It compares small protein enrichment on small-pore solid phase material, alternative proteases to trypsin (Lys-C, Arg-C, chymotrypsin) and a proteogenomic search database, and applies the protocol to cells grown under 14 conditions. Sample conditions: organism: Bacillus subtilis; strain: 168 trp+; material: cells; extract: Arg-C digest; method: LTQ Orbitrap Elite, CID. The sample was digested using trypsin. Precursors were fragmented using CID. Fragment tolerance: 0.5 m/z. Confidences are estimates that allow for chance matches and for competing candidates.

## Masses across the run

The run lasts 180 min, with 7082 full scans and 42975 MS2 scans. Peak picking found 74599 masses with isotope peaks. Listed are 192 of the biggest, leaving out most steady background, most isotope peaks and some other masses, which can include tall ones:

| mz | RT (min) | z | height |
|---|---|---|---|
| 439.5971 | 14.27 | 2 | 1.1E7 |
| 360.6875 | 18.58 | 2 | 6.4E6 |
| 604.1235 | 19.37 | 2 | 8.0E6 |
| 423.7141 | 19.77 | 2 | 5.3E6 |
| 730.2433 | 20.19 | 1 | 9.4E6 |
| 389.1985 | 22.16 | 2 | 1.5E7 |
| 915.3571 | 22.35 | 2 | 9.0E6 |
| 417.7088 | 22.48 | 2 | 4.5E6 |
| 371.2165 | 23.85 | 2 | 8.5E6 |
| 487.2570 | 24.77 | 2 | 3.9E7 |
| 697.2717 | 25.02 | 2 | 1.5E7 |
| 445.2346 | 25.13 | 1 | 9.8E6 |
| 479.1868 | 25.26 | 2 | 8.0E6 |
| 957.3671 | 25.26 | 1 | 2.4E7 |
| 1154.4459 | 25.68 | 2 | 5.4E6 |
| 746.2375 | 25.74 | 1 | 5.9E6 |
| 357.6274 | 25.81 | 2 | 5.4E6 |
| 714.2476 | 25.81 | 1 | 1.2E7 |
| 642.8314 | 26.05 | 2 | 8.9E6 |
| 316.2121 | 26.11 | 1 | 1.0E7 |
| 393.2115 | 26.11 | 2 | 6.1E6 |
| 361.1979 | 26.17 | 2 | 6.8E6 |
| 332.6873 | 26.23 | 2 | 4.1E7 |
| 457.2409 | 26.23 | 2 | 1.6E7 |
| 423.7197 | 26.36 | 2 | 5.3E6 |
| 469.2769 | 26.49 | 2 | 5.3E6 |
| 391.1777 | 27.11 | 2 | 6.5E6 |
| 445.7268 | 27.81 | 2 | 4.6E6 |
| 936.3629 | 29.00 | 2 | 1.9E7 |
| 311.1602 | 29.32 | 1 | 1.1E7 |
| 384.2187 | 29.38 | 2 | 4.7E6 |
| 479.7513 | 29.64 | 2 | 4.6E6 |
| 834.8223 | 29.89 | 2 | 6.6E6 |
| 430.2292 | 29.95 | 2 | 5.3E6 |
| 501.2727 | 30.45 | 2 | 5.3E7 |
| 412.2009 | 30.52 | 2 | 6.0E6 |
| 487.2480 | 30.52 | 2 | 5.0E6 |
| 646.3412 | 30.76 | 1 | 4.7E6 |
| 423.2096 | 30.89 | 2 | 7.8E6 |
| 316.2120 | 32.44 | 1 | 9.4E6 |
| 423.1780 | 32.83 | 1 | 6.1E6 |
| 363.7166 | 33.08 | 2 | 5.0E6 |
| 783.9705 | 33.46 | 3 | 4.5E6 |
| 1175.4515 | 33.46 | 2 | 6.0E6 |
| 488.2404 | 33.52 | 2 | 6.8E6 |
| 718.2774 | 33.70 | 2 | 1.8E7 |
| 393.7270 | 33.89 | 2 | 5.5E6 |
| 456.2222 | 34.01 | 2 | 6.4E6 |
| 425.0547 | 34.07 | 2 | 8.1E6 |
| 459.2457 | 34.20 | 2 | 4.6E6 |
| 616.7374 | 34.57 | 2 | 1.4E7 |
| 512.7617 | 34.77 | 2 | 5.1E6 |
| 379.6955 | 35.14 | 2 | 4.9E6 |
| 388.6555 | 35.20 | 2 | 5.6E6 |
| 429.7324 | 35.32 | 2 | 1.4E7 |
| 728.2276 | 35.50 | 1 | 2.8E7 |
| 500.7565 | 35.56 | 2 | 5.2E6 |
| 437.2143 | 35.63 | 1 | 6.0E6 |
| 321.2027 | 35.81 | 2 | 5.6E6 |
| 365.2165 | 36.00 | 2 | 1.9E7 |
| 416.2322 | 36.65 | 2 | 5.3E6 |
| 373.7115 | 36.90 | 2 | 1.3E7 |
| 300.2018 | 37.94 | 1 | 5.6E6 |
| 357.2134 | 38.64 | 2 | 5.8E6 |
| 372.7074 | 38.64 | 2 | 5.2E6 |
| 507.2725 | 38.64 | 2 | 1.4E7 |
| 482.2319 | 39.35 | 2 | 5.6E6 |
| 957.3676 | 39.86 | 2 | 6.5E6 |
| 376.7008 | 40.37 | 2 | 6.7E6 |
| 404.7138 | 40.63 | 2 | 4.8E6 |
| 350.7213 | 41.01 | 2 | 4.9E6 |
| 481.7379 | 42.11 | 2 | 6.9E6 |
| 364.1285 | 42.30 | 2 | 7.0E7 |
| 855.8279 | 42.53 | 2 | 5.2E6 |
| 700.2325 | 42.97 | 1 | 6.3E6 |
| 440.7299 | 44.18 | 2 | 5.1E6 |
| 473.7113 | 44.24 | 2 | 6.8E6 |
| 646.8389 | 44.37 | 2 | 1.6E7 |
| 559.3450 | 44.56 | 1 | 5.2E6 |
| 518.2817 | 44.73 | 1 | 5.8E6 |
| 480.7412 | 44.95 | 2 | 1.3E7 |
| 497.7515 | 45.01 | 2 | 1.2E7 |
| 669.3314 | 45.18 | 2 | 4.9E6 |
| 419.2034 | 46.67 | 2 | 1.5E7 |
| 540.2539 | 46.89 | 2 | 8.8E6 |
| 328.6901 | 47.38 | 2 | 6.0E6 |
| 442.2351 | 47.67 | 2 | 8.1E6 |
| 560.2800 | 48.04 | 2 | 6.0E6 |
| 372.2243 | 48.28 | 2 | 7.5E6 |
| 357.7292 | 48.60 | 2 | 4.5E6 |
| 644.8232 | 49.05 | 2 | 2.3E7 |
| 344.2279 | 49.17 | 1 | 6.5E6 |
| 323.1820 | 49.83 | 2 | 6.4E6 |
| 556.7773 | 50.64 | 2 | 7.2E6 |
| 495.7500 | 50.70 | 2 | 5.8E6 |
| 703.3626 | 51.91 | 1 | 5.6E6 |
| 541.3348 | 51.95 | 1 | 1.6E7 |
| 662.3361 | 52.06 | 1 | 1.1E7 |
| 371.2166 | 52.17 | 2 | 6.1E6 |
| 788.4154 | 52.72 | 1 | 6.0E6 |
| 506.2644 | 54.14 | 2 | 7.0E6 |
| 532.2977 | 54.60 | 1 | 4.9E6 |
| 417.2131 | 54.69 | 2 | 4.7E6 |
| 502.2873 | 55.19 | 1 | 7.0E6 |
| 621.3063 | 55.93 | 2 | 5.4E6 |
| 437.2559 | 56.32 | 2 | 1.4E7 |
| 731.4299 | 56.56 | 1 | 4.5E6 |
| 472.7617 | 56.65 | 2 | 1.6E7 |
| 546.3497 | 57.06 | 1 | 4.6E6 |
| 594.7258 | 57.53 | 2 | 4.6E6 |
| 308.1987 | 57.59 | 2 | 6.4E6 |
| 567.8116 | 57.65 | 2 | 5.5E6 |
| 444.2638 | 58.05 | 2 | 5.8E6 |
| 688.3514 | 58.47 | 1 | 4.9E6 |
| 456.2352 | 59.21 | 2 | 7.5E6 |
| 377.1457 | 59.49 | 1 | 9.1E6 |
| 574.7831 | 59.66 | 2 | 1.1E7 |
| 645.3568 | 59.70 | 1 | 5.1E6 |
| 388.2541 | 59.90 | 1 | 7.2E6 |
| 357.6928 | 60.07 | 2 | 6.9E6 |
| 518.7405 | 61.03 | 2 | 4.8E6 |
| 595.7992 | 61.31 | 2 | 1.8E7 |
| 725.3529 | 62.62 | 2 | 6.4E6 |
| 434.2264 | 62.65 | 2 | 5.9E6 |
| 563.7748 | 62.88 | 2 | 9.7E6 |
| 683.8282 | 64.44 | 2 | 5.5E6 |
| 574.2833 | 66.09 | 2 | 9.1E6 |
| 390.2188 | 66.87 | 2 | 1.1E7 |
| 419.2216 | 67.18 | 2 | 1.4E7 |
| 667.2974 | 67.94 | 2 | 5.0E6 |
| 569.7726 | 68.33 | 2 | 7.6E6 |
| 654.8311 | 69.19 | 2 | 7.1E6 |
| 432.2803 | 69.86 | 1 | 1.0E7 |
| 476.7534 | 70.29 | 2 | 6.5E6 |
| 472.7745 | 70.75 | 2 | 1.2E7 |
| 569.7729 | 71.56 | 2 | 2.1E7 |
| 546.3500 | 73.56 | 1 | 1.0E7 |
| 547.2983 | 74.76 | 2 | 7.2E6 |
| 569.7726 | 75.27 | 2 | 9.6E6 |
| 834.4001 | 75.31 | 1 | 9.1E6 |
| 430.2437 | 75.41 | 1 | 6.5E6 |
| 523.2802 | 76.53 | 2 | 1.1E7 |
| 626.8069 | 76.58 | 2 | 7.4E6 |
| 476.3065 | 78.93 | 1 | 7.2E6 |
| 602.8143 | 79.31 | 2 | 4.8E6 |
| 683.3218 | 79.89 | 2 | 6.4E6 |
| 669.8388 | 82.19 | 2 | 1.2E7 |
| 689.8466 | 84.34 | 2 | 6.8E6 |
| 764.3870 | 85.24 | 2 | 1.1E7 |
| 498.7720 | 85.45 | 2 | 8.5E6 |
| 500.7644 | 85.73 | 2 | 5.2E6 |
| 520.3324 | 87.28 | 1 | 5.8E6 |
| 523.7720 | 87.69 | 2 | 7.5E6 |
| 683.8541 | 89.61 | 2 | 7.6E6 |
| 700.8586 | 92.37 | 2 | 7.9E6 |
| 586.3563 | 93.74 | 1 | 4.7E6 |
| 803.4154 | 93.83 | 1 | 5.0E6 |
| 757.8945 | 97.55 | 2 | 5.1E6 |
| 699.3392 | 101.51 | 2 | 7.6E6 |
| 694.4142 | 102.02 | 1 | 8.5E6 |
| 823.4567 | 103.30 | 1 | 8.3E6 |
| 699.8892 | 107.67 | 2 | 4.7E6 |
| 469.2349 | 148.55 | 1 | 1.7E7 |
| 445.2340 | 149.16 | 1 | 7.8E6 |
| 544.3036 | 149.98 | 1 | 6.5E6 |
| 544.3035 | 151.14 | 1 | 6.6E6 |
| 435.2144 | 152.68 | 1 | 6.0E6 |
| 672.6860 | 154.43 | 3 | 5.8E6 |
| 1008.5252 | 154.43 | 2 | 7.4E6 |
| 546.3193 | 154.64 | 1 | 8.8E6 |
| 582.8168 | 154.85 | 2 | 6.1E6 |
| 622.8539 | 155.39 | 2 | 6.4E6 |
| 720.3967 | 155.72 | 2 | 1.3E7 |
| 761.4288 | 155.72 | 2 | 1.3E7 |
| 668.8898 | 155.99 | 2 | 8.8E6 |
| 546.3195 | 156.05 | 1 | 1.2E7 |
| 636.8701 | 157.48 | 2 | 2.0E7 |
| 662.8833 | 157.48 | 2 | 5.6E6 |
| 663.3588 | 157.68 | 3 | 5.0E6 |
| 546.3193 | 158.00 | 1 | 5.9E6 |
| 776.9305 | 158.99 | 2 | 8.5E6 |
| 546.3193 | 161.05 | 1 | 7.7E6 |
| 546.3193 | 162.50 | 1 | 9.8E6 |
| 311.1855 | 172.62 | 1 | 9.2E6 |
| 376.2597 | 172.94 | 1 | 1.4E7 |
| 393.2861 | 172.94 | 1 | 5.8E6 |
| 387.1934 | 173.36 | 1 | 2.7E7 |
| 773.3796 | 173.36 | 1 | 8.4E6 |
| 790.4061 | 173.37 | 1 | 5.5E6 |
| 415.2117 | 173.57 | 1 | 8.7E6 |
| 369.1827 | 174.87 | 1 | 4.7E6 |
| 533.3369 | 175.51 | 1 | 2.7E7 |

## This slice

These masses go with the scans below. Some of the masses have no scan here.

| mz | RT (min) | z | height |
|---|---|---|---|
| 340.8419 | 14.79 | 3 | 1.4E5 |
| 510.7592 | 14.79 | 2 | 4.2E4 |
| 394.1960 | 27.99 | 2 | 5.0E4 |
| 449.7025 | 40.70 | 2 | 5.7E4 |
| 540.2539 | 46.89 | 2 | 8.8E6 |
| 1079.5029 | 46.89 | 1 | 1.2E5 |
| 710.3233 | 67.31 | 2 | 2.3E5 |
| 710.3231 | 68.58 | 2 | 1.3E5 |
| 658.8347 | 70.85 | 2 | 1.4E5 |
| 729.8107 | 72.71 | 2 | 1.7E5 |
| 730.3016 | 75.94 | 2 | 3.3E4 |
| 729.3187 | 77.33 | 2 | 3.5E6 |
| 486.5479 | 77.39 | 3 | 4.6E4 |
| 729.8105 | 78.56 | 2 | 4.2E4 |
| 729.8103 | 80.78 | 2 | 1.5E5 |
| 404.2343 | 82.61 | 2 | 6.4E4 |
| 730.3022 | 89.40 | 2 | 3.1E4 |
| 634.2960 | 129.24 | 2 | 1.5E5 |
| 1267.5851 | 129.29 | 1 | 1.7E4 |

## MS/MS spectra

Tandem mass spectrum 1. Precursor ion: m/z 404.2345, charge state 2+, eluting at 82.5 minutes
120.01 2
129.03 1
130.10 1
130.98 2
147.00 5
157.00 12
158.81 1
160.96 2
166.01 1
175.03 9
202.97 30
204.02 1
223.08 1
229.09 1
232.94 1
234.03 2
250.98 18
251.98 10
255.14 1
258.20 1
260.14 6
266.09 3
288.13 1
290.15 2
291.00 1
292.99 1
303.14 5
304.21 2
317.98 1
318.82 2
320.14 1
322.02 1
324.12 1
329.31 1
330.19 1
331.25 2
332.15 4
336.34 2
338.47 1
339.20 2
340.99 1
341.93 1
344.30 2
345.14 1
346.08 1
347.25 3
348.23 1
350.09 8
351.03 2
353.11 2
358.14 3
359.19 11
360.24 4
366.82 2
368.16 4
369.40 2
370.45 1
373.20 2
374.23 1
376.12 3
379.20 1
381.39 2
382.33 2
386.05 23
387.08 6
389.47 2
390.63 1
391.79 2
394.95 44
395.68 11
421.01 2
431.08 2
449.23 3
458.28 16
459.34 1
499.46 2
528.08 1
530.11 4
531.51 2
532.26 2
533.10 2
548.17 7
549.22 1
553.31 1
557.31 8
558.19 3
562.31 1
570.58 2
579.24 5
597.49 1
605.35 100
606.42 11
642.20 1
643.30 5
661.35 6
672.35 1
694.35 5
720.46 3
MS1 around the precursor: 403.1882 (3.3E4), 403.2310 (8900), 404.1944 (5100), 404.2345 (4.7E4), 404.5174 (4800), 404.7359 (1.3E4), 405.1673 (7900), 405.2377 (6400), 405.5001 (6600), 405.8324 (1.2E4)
Candidate peptides:
1. SDFVVIK (confidence 0.99)
Peak identities: 120.01 imm. F, 147.00 y_1, 175.03 a_2, 202.97 b_2, 260.14 y_2, 303.14 y_5^2+, 332.15 b_3-H2O, 350.09 b_3, 351.03 b_3 isotope, 359.19 y_3, 360.24 y_3 isotope, 394.95 prec-H2O^2+, 431.08 b_4-H2O, 449.23 b_4, 458.28 y_4, 459.34 y_4 isotope, 530.11 b_5-H2O, 548.17 b_5, 549.22 b_5 isotope, 605.35 y_5, 606.42 y_5 isotope, 643.30 b_6-H2O, 661.35 b_6, 720.46 y_6

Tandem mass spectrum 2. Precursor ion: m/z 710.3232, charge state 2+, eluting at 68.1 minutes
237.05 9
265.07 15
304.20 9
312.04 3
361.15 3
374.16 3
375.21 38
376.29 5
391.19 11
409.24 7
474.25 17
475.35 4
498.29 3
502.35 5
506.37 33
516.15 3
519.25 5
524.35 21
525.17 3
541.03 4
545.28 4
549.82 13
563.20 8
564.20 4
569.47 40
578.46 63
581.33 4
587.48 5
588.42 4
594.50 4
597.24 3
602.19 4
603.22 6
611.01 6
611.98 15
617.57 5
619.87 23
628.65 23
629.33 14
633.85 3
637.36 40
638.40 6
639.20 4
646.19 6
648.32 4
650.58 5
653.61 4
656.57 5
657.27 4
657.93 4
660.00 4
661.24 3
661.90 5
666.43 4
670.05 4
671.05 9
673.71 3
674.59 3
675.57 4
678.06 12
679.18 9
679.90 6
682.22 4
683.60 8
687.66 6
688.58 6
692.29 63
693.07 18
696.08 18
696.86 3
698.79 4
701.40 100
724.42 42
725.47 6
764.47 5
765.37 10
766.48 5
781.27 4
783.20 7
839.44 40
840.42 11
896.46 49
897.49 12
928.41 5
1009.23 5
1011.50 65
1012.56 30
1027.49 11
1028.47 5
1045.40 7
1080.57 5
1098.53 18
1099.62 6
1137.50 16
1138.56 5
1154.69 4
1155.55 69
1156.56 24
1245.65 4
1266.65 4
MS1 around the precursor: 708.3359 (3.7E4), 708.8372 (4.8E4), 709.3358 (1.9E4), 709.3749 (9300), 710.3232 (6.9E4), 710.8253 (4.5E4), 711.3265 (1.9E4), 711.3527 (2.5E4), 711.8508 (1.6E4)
Candidate peptides:
1. YTGSDGN[+0.9840]SYVSIR (confidence 0.99)
Peak identities: 237.05 a_2, 265.07 b_2, 304.20 b_3-H2O, 375.21 y_3, 376.29 y_3 isotope, 391.19 b_4-H2O, 409.24 b_4, 474.25 y_4, 475.35 y_4 isotope, 506.37 y_9^2+, 524.35 b_5, 525.17 b_5 isotope, 549.82 y_10^2+, 563.20 b_6-H2O, 564.20 b_6-H2O isotope, 569.47 y_11-H2O^2+, 578.46 y_11^2+, 581.33 b_6, 619.87 y_12-H2O^2+, 637.36 y_5, 638.40 y_5 isotope, 701.40 prec-H2O^2+, 724.42 y_6, 725.47 y_6 isotope, 765.37 b_8-H2O, 766.48 b_8-H2O isotope, 783.20 b_8, 839.44 y_7, 840.42 y_7 isotope, 896.46 y_8, 897.49 y_8 isotope, 928.41 b_9-H2O, 1011.50 y_9, 1012.56 y_9 isotope, 1027.49 b_10-H2O, 1045.40 b_10, 1080.57 y_10-H2O, 1098.53 y_10, 1099.62 y_10 isotope, 1137.50 y_11-H2O, 1155.55 y_11, 1156.56 y_11 isotope, 1245.65 b_12

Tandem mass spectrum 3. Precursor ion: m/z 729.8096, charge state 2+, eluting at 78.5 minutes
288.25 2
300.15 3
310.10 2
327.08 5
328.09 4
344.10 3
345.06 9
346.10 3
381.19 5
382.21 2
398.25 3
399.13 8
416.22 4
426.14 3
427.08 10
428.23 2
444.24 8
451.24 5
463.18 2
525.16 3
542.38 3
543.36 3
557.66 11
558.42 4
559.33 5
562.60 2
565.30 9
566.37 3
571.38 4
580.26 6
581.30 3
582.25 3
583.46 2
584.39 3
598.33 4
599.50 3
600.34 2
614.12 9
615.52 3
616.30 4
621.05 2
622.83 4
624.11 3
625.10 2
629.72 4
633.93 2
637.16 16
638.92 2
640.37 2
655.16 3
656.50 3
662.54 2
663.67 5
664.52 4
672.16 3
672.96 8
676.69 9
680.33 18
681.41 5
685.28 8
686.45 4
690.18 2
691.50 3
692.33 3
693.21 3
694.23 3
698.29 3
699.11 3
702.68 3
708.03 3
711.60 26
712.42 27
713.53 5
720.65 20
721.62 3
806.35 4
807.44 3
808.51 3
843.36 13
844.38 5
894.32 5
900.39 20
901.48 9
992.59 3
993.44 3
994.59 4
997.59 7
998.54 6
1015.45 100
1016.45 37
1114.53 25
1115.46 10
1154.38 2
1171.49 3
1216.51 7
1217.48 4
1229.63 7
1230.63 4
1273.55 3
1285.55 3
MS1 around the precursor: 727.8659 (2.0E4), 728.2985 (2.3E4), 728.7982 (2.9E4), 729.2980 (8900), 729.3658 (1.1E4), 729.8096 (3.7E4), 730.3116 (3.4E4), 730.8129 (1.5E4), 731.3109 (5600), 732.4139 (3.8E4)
Candidate peptides:
1. NN[+0.9840]DVDGYDNYIR (confidence 0.75)
2. N[+0.9840]NDVDGYDNYIR (confidence 0.20)
Peak identities, assuming the first: 288.25 y_2, 327.08 b_3-H2O, 345.06 b_3, 416.22 a_4, 426.14 b_4-H2O, 427.08 b_4-NH3, 428.23 b_4-NH3 isotope, 444.24 b_4, 451.24 y_3, 557.66 y_9^2+, 559.33 b_5, 565.30 y_4, 566.37 y_4 isotope, 616.30 b_6, 672.96 y_11^2+, 680.33 y_5, 681.41 y_5 isotope, 720.65 prec-H2O^2+, 843.36 y_6, 844.38 y_6 isotope, 894.32 b_8, 900.39 y_7, 901.48 y_7 isotope, 1015.45 y_8, 1016.45 y_8 isotope, 1114.53 y_9, 1115.46 y_9 isotope, 1154.38 b_10-NH3, 1171.49 b_10, 1229.63 y_10, 1230.63 y_10 isotope

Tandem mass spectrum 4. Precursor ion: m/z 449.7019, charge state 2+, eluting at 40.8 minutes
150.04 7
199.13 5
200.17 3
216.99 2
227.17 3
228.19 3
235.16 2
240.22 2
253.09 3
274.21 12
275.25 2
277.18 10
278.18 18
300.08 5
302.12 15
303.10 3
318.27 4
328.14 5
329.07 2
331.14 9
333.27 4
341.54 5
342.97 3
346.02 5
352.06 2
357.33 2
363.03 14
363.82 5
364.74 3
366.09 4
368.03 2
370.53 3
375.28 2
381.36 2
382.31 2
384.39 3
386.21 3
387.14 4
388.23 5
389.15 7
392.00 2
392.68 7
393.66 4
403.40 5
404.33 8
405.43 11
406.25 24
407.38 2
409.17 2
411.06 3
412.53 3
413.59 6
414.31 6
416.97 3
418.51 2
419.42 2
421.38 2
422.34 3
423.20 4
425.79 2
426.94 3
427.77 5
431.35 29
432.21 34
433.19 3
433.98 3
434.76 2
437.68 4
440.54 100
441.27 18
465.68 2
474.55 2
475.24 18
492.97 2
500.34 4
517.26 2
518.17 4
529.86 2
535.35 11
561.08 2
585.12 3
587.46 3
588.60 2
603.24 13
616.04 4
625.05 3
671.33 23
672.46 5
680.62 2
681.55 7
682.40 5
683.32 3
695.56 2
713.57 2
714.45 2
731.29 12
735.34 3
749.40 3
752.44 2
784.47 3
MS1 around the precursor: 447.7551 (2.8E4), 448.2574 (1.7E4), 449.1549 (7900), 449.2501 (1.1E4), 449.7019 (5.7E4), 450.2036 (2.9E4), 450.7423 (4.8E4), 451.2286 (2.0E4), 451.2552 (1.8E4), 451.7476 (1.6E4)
Candidate peptides:
1. ESFEQKM (confidence 0.98)
Peak identities: 150.04 y_1, 199.13 b_2-H2O, 278.18 y_2, 406.25 y_3, 407.38 y_3 isotope, 440.54 prec-H2O^2+, 475.24 b_4-H2O, 535.35 y_4, 603.24 b_5-H2O, 731.29 b_6-H2O, 749.40 b_6

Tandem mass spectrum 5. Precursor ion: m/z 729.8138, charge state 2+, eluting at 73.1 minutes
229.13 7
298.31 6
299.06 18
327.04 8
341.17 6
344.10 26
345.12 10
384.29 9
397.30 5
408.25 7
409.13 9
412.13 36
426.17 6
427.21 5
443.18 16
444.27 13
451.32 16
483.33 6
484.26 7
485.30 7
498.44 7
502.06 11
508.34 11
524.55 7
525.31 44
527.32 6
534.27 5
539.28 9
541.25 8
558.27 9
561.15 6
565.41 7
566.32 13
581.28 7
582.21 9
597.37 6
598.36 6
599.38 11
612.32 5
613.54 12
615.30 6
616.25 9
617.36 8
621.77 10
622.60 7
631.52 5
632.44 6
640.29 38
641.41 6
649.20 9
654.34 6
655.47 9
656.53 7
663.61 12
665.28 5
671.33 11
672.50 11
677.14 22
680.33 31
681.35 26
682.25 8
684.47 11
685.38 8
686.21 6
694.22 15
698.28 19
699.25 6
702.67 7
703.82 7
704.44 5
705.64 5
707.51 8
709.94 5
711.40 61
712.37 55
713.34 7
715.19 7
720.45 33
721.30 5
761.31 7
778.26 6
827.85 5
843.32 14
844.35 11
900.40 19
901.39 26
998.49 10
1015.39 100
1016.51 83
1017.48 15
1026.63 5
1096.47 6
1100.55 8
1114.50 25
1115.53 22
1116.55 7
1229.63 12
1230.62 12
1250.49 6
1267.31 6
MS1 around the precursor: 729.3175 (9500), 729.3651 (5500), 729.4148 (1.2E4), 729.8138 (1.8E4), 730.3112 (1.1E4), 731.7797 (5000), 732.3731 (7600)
Candidate peptides:
1. NNDVDGYDN[+0.9840]YIR (confidence 0.80)
2. NNDVDGYDNYIR via the M+1 peak (confidence 0.15)
Peak identities, assuming the first: 229.13 b_2, 327.04 b_3-NH3, 344.10 b_3, 426.17 b_4-NH3, 443.18 b_4, 451.32 y_3, 541.25 b_5-NH3, 558.27 b_5, 566.32 y_4, 615.30 b_6, 681.35 y_5, 682.25 y_5 isotope, 720.45 prec-H2O^2+, 761.31 b_7-NH3, 778.26 b_7, 901.39 y_7, 998.49 y_8-H2O, 1115.53 y_9, 1116.55 y_9 isotope

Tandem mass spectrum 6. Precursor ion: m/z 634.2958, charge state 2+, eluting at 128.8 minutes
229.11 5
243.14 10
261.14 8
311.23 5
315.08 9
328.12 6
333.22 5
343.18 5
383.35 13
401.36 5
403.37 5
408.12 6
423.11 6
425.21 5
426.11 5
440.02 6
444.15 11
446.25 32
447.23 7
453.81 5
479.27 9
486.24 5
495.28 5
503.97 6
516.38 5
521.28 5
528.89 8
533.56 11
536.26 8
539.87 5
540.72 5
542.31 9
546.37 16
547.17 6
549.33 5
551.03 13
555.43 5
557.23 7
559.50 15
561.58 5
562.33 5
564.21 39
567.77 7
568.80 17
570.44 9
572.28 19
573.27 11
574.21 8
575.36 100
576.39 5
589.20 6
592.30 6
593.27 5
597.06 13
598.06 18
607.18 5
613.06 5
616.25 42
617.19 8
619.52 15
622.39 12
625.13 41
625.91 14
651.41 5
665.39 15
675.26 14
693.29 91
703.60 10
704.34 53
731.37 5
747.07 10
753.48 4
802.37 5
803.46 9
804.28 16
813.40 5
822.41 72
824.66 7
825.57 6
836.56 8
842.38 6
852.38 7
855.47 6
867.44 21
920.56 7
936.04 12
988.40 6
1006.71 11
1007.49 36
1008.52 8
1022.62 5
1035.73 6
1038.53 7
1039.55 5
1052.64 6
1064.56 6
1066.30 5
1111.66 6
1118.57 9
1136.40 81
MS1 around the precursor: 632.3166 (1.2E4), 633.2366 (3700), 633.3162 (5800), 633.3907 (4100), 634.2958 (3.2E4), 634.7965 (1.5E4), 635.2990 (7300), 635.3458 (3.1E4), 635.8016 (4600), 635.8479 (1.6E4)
Candidate peptides:
1. LTWYEEGGAEL (confidence 0.99)
Peak identities: 243.14 y_2-H2O, 261.14 y_2, 383.35 b_3-H2O, 401.36 b_3, 446.25 y_5, 447.23 y_5 isotope, 536.26 a_4, 546.37 b_4-H2O, 547.17 b_4-H2O isotope, 557.23 y_6-H2O, 564.21 b_4, 575.36 y_6, 576.39 y_6 isotope, 625.13 prec-H2O^2+, 665.39 a_5, 675.26 b_5-H2O, 693.29 b_5, 704.34 y_7, 822.41 b_6, 867.44 y_8, 1007.49 b_9, 1008.52 b_9 isotope, 1118.57 b_10-H2O, 1136.40 b_10

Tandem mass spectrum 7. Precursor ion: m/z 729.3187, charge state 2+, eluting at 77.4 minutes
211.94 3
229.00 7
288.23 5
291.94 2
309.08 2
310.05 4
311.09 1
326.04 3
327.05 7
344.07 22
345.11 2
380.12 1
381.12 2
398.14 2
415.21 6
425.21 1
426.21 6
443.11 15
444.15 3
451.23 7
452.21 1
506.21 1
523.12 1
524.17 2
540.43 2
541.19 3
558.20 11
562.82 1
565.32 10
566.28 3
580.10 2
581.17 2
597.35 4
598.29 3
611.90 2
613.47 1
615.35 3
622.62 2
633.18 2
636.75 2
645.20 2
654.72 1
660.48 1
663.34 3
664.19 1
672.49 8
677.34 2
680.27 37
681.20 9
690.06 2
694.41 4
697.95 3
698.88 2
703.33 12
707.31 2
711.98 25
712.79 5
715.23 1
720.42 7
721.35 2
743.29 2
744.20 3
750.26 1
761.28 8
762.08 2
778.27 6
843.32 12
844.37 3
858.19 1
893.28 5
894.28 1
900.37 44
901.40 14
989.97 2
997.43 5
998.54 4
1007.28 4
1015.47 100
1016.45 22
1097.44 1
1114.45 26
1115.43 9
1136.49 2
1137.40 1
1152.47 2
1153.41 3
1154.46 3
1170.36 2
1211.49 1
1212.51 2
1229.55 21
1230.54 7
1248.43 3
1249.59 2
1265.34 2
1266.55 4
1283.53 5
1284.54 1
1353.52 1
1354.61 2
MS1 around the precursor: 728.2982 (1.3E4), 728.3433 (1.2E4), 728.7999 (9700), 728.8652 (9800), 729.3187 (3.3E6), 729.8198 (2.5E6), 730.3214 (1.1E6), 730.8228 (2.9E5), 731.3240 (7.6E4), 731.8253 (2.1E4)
Candidate peptides:
1. NNDVDGYDNYIR (confidence 0.99)
Peak identities: 211.94 b_2-NH3, 229.00 b_2, 288.23 y_2, 326.04 b_3-H2O, 327.05 b_3-NH3, 344.07 b_3, 415.21 a_4, 426.21 b_4-NH3, 443.11 b_4, 444.15 b_4 isotope, 451.23 y_3, 452.21 y_3 isotope, 541.19 b_5-NH3, 558.20 b_5, 565.32 y_4, 566.28 y_4 isotope, 680.27 y_5, 681.20 y_5 isotope, 720.42 prec-H2O^2+, 761.28 b_7-NH3, 778.27 b_7, 843.32 y_6, 844.37 y_6 isotope, 893.28 b_8, 894.28 b_8 isotope, 900.37 y_7, 901.40 y_7 isotope, 997.43 y_8-H2O, 998.54 y_8-H2O isotope, 1007.28 b_9, 1015.47 y_8, 1016.45 y_8 isotope, 1114.45 y_9, 1115.43 y_9 isotope, 1153.41 b_10-NH3, 1170.36 b_10, 1212.51 y_10-NH3, 1229.55 y_10, 1230.54 y_10 isotope, 1283.53 b_11, 1284.54 b_11 isotope

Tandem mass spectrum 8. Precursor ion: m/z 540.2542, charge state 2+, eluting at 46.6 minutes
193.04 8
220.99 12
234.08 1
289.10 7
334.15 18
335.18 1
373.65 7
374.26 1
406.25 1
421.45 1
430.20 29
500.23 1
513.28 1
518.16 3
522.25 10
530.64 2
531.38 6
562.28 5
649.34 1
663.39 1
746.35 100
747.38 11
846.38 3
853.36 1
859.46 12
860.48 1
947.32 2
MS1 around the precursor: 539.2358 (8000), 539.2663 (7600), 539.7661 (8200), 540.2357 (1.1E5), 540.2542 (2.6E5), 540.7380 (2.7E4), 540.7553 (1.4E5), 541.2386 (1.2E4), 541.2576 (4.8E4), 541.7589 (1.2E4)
Candidate peptides:
1. GYLPNEGDSK (confidence 0.99)
Peak identities: 193.04 a_2, 220.99 b_2, 334.15 b_3, 373.65 y_7^2+, 406.25 y_4, 430.20 y_8^2+, 518.16 y_5-NH3, 531.38 prec-H2O^2+, 746.35 y_7, 747.38 y_7 isotope, 846.38 b_8, 859.46 y_8, 860.48 y_8 isotope

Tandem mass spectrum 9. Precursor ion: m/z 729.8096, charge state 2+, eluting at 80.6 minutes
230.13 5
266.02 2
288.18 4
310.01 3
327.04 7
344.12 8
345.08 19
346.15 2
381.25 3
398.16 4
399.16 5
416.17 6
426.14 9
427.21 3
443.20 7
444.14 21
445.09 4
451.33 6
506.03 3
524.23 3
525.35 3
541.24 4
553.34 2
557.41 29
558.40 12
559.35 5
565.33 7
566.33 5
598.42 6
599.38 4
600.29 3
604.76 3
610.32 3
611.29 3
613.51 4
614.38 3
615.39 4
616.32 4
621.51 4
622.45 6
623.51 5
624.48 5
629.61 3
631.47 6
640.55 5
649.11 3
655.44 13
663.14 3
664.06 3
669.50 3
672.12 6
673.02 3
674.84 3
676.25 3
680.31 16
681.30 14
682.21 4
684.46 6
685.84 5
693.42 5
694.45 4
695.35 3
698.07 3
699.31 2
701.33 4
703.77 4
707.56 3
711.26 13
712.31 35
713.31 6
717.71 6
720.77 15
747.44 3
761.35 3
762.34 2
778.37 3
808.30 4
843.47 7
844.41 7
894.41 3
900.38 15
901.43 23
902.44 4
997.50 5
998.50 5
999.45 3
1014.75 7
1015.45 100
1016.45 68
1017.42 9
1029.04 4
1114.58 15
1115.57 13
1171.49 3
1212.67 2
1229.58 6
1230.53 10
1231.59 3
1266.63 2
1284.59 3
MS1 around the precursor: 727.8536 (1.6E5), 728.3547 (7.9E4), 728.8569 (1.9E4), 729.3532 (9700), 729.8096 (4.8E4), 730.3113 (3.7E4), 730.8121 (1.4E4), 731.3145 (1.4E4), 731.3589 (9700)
Candidate peptides:
1. N[+0.9840]NDVDGYDNYIR (confidence 0.50)
2. NN[+0.9840]DVDGYDNYIR (confidence 0.50)
Peak identities, assuming the first: 230.13 b_2, 288.18 y_2, 327.04 b_3-H2O, 345.08 b_3, 416.17 a_4, 426.14 b_4-H2O, 444.14 b_4, 445.09 b_4 isotope, 451.33 y_3, 541.24 b_5-H2O, 565.33 y_4, 680.31 y_5, 720.77 prec-H2O^2+, 761.35 b_7-H2O, 843.47 y_6, 894.41 b_8, 900.38 y_7, 997.50 y_8-H2O, 1015.45 y_8, 1016.45 y_8 isotope, 1114.58 y_9, 1115.57 y_9 isotope, 1171.49 b_10, 1229.58 y_10, 1284.59 b_11

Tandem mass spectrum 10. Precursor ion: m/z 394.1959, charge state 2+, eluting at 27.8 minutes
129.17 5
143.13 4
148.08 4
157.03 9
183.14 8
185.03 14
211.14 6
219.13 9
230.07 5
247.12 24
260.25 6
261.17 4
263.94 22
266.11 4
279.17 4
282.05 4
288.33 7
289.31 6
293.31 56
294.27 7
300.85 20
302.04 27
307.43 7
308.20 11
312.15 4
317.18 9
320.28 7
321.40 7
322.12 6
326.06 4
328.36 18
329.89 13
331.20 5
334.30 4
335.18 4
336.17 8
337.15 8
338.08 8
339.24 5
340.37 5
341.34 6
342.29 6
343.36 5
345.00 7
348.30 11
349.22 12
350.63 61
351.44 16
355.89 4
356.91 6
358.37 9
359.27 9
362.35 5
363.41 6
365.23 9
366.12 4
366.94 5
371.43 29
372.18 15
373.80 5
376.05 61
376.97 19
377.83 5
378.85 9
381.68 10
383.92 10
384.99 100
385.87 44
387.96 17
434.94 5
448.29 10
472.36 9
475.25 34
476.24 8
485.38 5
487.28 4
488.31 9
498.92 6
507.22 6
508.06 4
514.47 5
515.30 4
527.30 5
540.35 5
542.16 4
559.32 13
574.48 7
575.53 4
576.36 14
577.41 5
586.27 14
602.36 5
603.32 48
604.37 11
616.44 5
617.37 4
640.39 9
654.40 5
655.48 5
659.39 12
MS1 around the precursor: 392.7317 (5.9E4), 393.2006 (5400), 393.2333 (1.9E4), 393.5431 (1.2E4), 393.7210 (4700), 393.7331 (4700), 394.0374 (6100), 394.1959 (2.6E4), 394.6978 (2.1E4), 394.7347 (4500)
Candidate peptides:
1. SPQWRGG (confidence 0.98)
Peak identities: 157.03 a_2, 185.03 b_2, 350.63 y_6^2+, 384.99 prec-H2O^2+, 475.25 y_4, 476.24 y_4 isotope, 586.27 y_5-NH3, 603.32 y_5, 604.37 y_5 isotope

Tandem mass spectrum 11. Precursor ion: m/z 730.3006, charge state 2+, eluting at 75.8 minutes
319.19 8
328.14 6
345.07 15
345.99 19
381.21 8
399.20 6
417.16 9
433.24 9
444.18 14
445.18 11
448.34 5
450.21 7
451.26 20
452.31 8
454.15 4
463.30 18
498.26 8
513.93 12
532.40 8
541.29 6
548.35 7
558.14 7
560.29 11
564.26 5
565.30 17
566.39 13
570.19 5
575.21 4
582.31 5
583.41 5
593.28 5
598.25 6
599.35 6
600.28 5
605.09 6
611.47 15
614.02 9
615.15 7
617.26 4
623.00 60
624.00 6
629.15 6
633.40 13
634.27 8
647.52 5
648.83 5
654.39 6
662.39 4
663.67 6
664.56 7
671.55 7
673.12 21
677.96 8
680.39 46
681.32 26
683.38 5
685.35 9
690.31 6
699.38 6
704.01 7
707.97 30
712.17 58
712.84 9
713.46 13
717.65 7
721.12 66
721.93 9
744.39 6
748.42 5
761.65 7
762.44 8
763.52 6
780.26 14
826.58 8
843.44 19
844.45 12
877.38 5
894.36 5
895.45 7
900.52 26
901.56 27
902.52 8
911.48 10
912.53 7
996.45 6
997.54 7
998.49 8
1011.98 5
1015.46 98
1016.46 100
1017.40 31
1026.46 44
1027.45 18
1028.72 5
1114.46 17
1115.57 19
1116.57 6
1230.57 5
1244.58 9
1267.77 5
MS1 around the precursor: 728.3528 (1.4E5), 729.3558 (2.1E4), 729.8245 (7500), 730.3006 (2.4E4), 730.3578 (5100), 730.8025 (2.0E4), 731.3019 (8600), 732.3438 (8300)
Compared with scan 7, the neutral mass is about 1.96 Da heavier. Recurring here: that scan's y_3, y_4, y_5, y_6, y_7, y_8 and y_9.
Candidate peptides:
1. N[+0.9840]N[+0.9840]DVDGYDNYIR (confidence 0.85)
2. none of these (confidence 0.15)
Peak identities: 328.14 b_3-H2O, 345.99 b_3, 417.16 a_4, 433.24 y_3-H2O, 445.18 b_4, 451.26 y_3, 548.35 y_4-NH3, 560.29 b_5, 565.30 y_4, 617.26 b_6, 662.39 y_5-H2O, 680.39 y_5, 681.32 y_5 isotope, 721.12 prec-H2O^2+, 780.26 b_7, 843.44 y_6, 844.45 y_6 isotope, 877.38 b_8-H2O, 900.52 y_7, 1015.46 y_8, 1114.46 y_9

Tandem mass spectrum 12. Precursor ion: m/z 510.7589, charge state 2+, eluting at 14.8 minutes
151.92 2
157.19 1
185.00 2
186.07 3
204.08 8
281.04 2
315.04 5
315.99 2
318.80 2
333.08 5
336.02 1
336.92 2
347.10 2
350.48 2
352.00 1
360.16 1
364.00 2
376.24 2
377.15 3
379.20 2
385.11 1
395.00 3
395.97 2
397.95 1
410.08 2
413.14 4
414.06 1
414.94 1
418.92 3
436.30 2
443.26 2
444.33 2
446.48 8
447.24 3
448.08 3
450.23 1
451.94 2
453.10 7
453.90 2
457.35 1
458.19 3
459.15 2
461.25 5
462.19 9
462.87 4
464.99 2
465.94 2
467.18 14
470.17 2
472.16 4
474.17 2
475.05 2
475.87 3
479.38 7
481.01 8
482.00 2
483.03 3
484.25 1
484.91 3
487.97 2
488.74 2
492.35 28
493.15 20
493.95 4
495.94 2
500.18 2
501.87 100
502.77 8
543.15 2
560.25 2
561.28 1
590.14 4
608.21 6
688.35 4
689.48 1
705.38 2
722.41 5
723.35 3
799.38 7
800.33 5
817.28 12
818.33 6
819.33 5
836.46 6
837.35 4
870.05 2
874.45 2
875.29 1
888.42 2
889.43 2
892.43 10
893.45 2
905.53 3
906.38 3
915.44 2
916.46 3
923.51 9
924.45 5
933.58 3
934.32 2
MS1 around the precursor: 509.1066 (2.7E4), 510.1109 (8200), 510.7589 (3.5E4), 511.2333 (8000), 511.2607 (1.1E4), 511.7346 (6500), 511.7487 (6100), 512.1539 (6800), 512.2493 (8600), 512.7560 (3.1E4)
Candidate peptides:
1. PSNNFKEGK (confidence 0.99)
Peak identities: 186.07 y_2-H2O, 204.08 y_2, 333.08 y_3, 413.14 b_4, 414.06 b_4 isotope, 443.26 y_4-H2O, 461.25 y_4, 462.19 y_8^2+, 501.87 prec-H2O^2+, 608.21 y_5, 688.35 b_6, 689.48 b_6 isotope, 722.41 y_6, 723.35 y_6 isotope, 799.38 b_7-H2O, 817.28 b_7, 836.46 y_7, 837.35 y_7 isotope, 874.45 b_8, 875.29 b_8 isotope, 906.38 y_8-NH3, 923.51 y_8, 924.45 y_8 isotope

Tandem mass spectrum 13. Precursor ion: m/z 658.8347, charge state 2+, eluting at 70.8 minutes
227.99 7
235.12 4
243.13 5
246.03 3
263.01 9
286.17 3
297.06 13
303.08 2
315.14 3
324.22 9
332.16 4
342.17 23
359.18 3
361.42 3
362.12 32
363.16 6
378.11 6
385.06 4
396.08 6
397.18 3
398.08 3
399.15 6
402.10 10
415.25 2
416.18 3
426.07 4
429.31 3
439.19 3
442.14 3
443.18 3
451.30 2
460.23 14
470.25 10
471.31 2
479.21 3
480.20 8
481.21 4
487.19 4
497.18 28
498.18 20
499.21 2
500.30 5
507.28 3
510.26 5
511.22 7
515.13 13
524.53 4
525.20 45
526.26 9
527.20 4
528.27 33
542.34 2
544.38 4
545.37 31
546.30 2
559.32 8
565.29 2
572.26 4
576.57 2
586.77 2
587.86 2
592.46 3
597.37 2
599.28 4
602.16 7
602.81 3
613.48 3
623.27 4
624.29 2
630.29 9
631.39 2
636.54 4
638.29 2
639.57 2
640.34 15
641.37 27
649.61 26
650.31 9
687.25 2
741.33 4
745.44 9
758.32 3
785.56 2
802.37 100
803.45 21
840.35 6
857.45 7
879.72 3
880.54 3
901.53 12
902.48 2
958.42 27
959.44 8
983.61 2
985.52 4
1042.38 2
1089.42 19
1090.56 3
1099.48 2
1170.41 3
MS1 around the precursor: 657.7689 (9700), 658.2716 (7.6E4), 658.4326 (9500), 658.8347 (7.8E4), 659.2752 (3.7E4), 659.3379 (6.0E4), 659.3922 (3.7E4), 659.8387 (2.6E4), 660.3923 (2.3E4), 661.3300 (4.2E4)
Candidate peptides:
1. INMGVGDAVQNAK (confidence 0.99)
Peak identities: 227.99 b_2, 315.14 y_3-NH3, 332.16 y_3, 342.17 b_3-NH3, 359.18 b_3, 399.15 b_4-NH3, 402.10 y_8^2+, 416.18 b_4, 460.23 y_4, 487.19 a_5, 497.18 b_5-H2O, 515.13 b_5, 545.37 y_11^2+, 559.32 y_5, 572.26 b_6, 630.29 y_6, 631.39 y_6 isotope, 649.61 prec-H2O^2+, 687.25 b_7, 741.33 b_8-NH3, 745.44 y_7, 758.32 b_8, 802.37 y_8, 803.45 y_8 isotope, 840.35 b_9-NH3, 857.45 b_9, 901.53 y_9, 902.48 y_9 isotope, 958.42 y_10, 959.44 y_10 isotope, 985.52 b_10, 1089.42 y_11, 1090.56 y_11 isotope, 1099.48 b_11, 1170.41 b_12

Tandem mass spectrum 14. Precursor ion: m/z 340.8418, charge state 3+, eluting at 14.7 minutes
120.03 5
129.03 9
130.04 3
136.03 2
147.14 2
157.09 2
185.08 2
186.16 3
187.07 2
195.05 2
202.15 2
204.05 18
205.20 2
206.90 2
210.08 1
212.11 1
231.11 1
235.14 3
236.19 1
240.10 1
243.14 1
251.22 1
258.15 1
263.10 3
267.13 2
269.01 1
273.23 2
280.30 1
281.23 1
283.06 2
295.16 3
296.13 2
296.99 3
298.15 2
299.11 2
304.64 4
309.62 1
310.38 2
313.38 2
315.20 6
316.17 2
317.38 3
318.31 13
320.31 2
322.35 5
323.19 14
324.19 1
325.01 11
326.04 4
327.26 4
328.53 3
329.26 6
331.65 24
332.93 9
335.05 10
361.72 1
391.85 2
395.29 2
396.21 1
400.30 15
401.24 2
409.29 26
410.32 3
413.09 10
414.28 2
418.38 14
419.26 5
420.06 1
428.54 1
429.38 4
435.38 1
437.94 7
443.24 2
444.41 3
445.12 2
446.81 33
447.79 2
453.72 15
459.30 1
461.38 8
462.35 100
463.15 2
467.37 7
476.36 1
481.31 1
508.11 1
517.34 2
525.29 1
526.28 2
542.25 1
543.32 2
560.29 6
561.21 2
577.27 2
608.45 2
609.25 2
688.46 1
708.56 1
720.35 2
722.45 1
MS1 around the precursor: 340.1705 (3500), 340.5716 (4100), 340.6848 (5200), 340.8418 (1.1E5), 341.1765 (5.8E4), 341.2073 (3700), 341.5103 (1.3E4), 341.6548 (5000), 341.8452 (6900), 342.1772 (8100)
Same neutral mass as scan 12, at another charge and at about the same time. Shared peaks include that scan's b_4, y_2, y_3 and y_8^2+.
Candidate peptides:
1. PSNNFKEGK (confidence 0.99)
Peak identities: 120.03 imm. F, 129.03 y_1-H2O, 204.05 y_2, 304.64 y_5^2+, 332.93 y_3, 335.05 prec-H2O^3+, 400.30 b_7-H2O^2+, 409.29 b_7^2+, 413.09 b_4, 414.28 b_4 isotope, 453.72 y_8-NH3^2+ or y_8-H2O^2+, 462.35 y_8^2+, 560.29 b_5, 561.21 b_5 isotope

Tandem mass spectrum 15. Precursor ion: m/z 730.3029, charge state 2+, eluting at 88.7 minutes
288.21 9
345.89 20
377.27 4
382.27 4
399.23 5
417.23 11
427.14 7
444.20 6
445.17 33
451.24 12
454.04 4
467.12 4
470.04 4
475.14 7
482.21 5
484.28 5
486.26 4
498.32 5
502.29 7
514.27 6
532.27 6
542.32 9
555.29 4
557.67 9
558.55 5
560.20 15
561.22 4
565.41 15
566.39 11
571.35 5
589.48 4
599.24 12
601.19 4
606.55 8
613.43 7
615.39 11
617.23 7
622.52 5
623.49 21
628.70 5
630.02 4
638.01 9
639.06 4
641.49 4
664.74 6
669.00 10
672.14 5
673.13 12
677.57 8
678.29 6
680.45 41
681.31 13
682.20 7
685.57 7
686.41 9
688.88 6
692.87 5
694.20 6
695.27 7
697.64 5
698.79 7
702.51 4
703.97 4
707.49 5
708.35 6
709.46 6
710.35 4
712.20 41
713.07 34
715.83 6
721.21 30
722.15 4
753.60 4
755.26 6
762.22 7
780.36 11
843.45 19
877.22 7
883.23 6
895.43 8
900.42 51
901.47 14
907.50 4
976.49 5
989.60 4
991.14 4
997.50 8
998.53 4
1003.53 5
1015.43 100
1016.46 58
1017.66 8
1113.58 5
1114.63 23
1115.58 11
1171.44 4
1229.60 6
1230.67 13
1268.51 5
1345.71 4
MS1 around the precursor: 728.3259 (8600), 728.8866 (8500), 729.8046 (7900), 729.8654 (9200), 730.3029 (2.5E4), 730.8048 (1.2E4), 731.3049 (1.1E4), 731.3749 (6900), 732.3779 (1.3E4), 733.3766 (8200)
Same precursor as scan 11, but 13 min later. Recurring here: scan 11's b_7, y_3, y_4, y_5, y_6, y_7, y_8 and y_9.
Candidate peptides:
1. N[+0.9840]N[+0.9840]DVDGYDNYIR (confidence 0.98)
Peak identities: 288.21 y_2, 417.23 a_4, 427.14 b_4-H2O, 445.17 b_4, 451.24 y_3, 532.27 a_5, 542.32 b_5-H2O, 557.67 y_9^2+, 560.20 b_5, 561.22 b_5 isotope, 565.41 y_4, 599.24 b_6-H2O, 615.39 y_10^2+, 617.23 b_6, 673.13 y_11^2+, 680.45 y_5, 681.31 y_5 isotope, 721.21 prec-H2O^2+, 762.22 b_7-H2O, 780.36 b_7, 843.45 y_6, 877.22 b_8-H2O, 895.43 b_8, 900.42 y_7, 901.47 y_7 isotope, 997.50 y_8-H2O, 1015.43 y_8, 1016.46 y_8 isotope, 1114.63 y_9, 1115.58 y_9 isotope, 1229.60 y_10, 1268.51 b_11-NH3

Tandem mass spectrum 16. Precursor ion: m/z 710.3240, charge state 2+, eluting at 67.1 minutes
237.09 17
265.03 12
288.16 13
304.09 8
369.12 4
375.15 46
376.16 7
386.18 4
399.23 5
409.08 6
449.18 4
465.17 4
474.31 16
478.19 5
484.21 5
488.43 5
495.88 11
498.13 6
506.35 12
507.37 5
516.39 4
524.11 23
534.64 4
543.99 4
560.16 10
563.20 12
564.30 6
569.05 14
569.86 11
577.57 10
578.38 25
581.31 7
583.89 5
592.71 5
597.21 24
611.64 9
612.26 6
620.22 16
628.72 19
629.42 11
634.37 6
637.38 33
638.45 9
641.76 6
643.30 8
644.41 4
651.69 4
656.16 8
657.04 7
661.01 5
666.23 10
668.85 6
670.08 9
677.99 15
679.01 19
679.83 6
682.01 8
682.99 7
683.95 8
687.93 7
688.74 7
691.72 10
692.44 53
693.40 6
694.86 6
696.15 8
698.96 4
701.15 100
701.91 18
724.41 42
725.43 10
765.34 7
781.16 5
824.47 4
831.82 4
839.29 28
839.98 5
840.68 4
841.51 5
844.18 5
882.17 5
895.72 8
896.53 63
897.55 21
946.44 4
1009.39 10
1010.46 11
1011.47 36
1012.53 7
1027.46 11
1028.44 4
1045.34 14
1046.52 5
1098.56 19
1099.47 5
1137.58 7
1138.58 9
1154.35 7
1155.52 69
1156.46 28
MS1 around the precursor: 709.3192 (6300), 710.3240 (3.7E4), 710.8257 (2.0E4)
Same precursor as scan 2. The peaks in common include that scan's y_6, y_7, y_8, y_9, y_9^2+, y_10, y_11 and y_11^2+.
Candidate peptides:
1. YTGSDGN[+0.9840]SYVSIR (confidence 0.99)
Peak identities: 237.09 a_2, 265.03 b_2, 288.16 y_2, 304.09 b_3-H2O, 375.15 y_3, 376.16 y_3 isotope, 409.08 b_4, 474.31 y_4, 506.35 y_9^2+, 524.11 b_5, 563.20 b_6-H2O, 564.30 b_6-H2O isotope, 578.38 y_11^2+, 581.31 b_6, 628.72 y_12^2+, 637.38 y_5, 638.45 y_5 isotope, 696.15 b_7, 701.15 prec-H2O^2+, 724.41 y_6, 725.43 y_6 isotope, 765.34 b_8-H2O, 839.29 y_7, 896.53 y_8, 897.55 y_8 isotope, 946.44 b_9, 1011.47 y_9, 1012.53 y_9 isotope, 1027.46 b_10-H2O, 1045.34 b_10, 1046.52 b_10 isotope, 1098.56 y_10, 1099.47 y_10 isotope, 1137.58 y_11-H2O, 1155.52 y_11, 1156.46 y_11 isotope

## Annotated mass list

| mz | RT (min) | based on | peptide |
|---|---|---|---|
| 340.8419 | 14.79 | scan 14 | PSNNFKEGK |
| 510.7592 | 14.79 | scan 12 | PSNNFKEGK |
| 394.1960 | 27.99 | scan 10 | SPQWRGG |
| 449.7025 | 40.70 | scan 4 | ESFEQKM |
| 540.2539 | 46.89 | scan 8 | GYLPNEGDSK |
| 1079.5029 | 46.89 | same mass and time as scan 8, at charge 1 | GYLPNEGDSK |
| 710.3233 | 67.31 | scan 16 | YTGSDGN[+0.9840]SYVSIR |
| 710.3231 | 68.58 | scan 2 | YTGSDGN[+0.9840]SYVSIR |
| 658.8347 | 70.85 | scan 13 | INMGVGDAVQNAK |
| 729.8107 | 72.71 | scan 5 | NNDVDGYDN[+0.9840]YIR (uncertain) |
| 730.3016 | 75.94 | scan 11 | N[+0.9840]N[+0.9840]DVDGYDNYIR |
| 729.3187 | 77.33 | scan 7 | NNDVDGYDNYIR |
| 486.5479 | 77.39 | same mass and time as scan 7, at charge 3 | NNDVDGYDNYIR |
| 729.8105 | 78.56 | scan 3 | NN[+0.9840]DVDGYDNYIR (site uncertain) |
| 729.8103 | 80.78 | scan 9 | N[+0.9840]NDVDGYDNYIR (site uncertain) |
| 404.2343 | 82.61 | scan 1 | SDFVVIK |
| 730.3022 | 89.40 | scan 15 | N[+0.9840]N[+0.9840]DVDGYDNYIR |
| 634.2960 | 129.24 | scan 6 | LTWYEEGGAEL |
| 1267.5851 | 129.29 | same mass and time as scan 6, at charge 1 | LTWYEEGGAEL |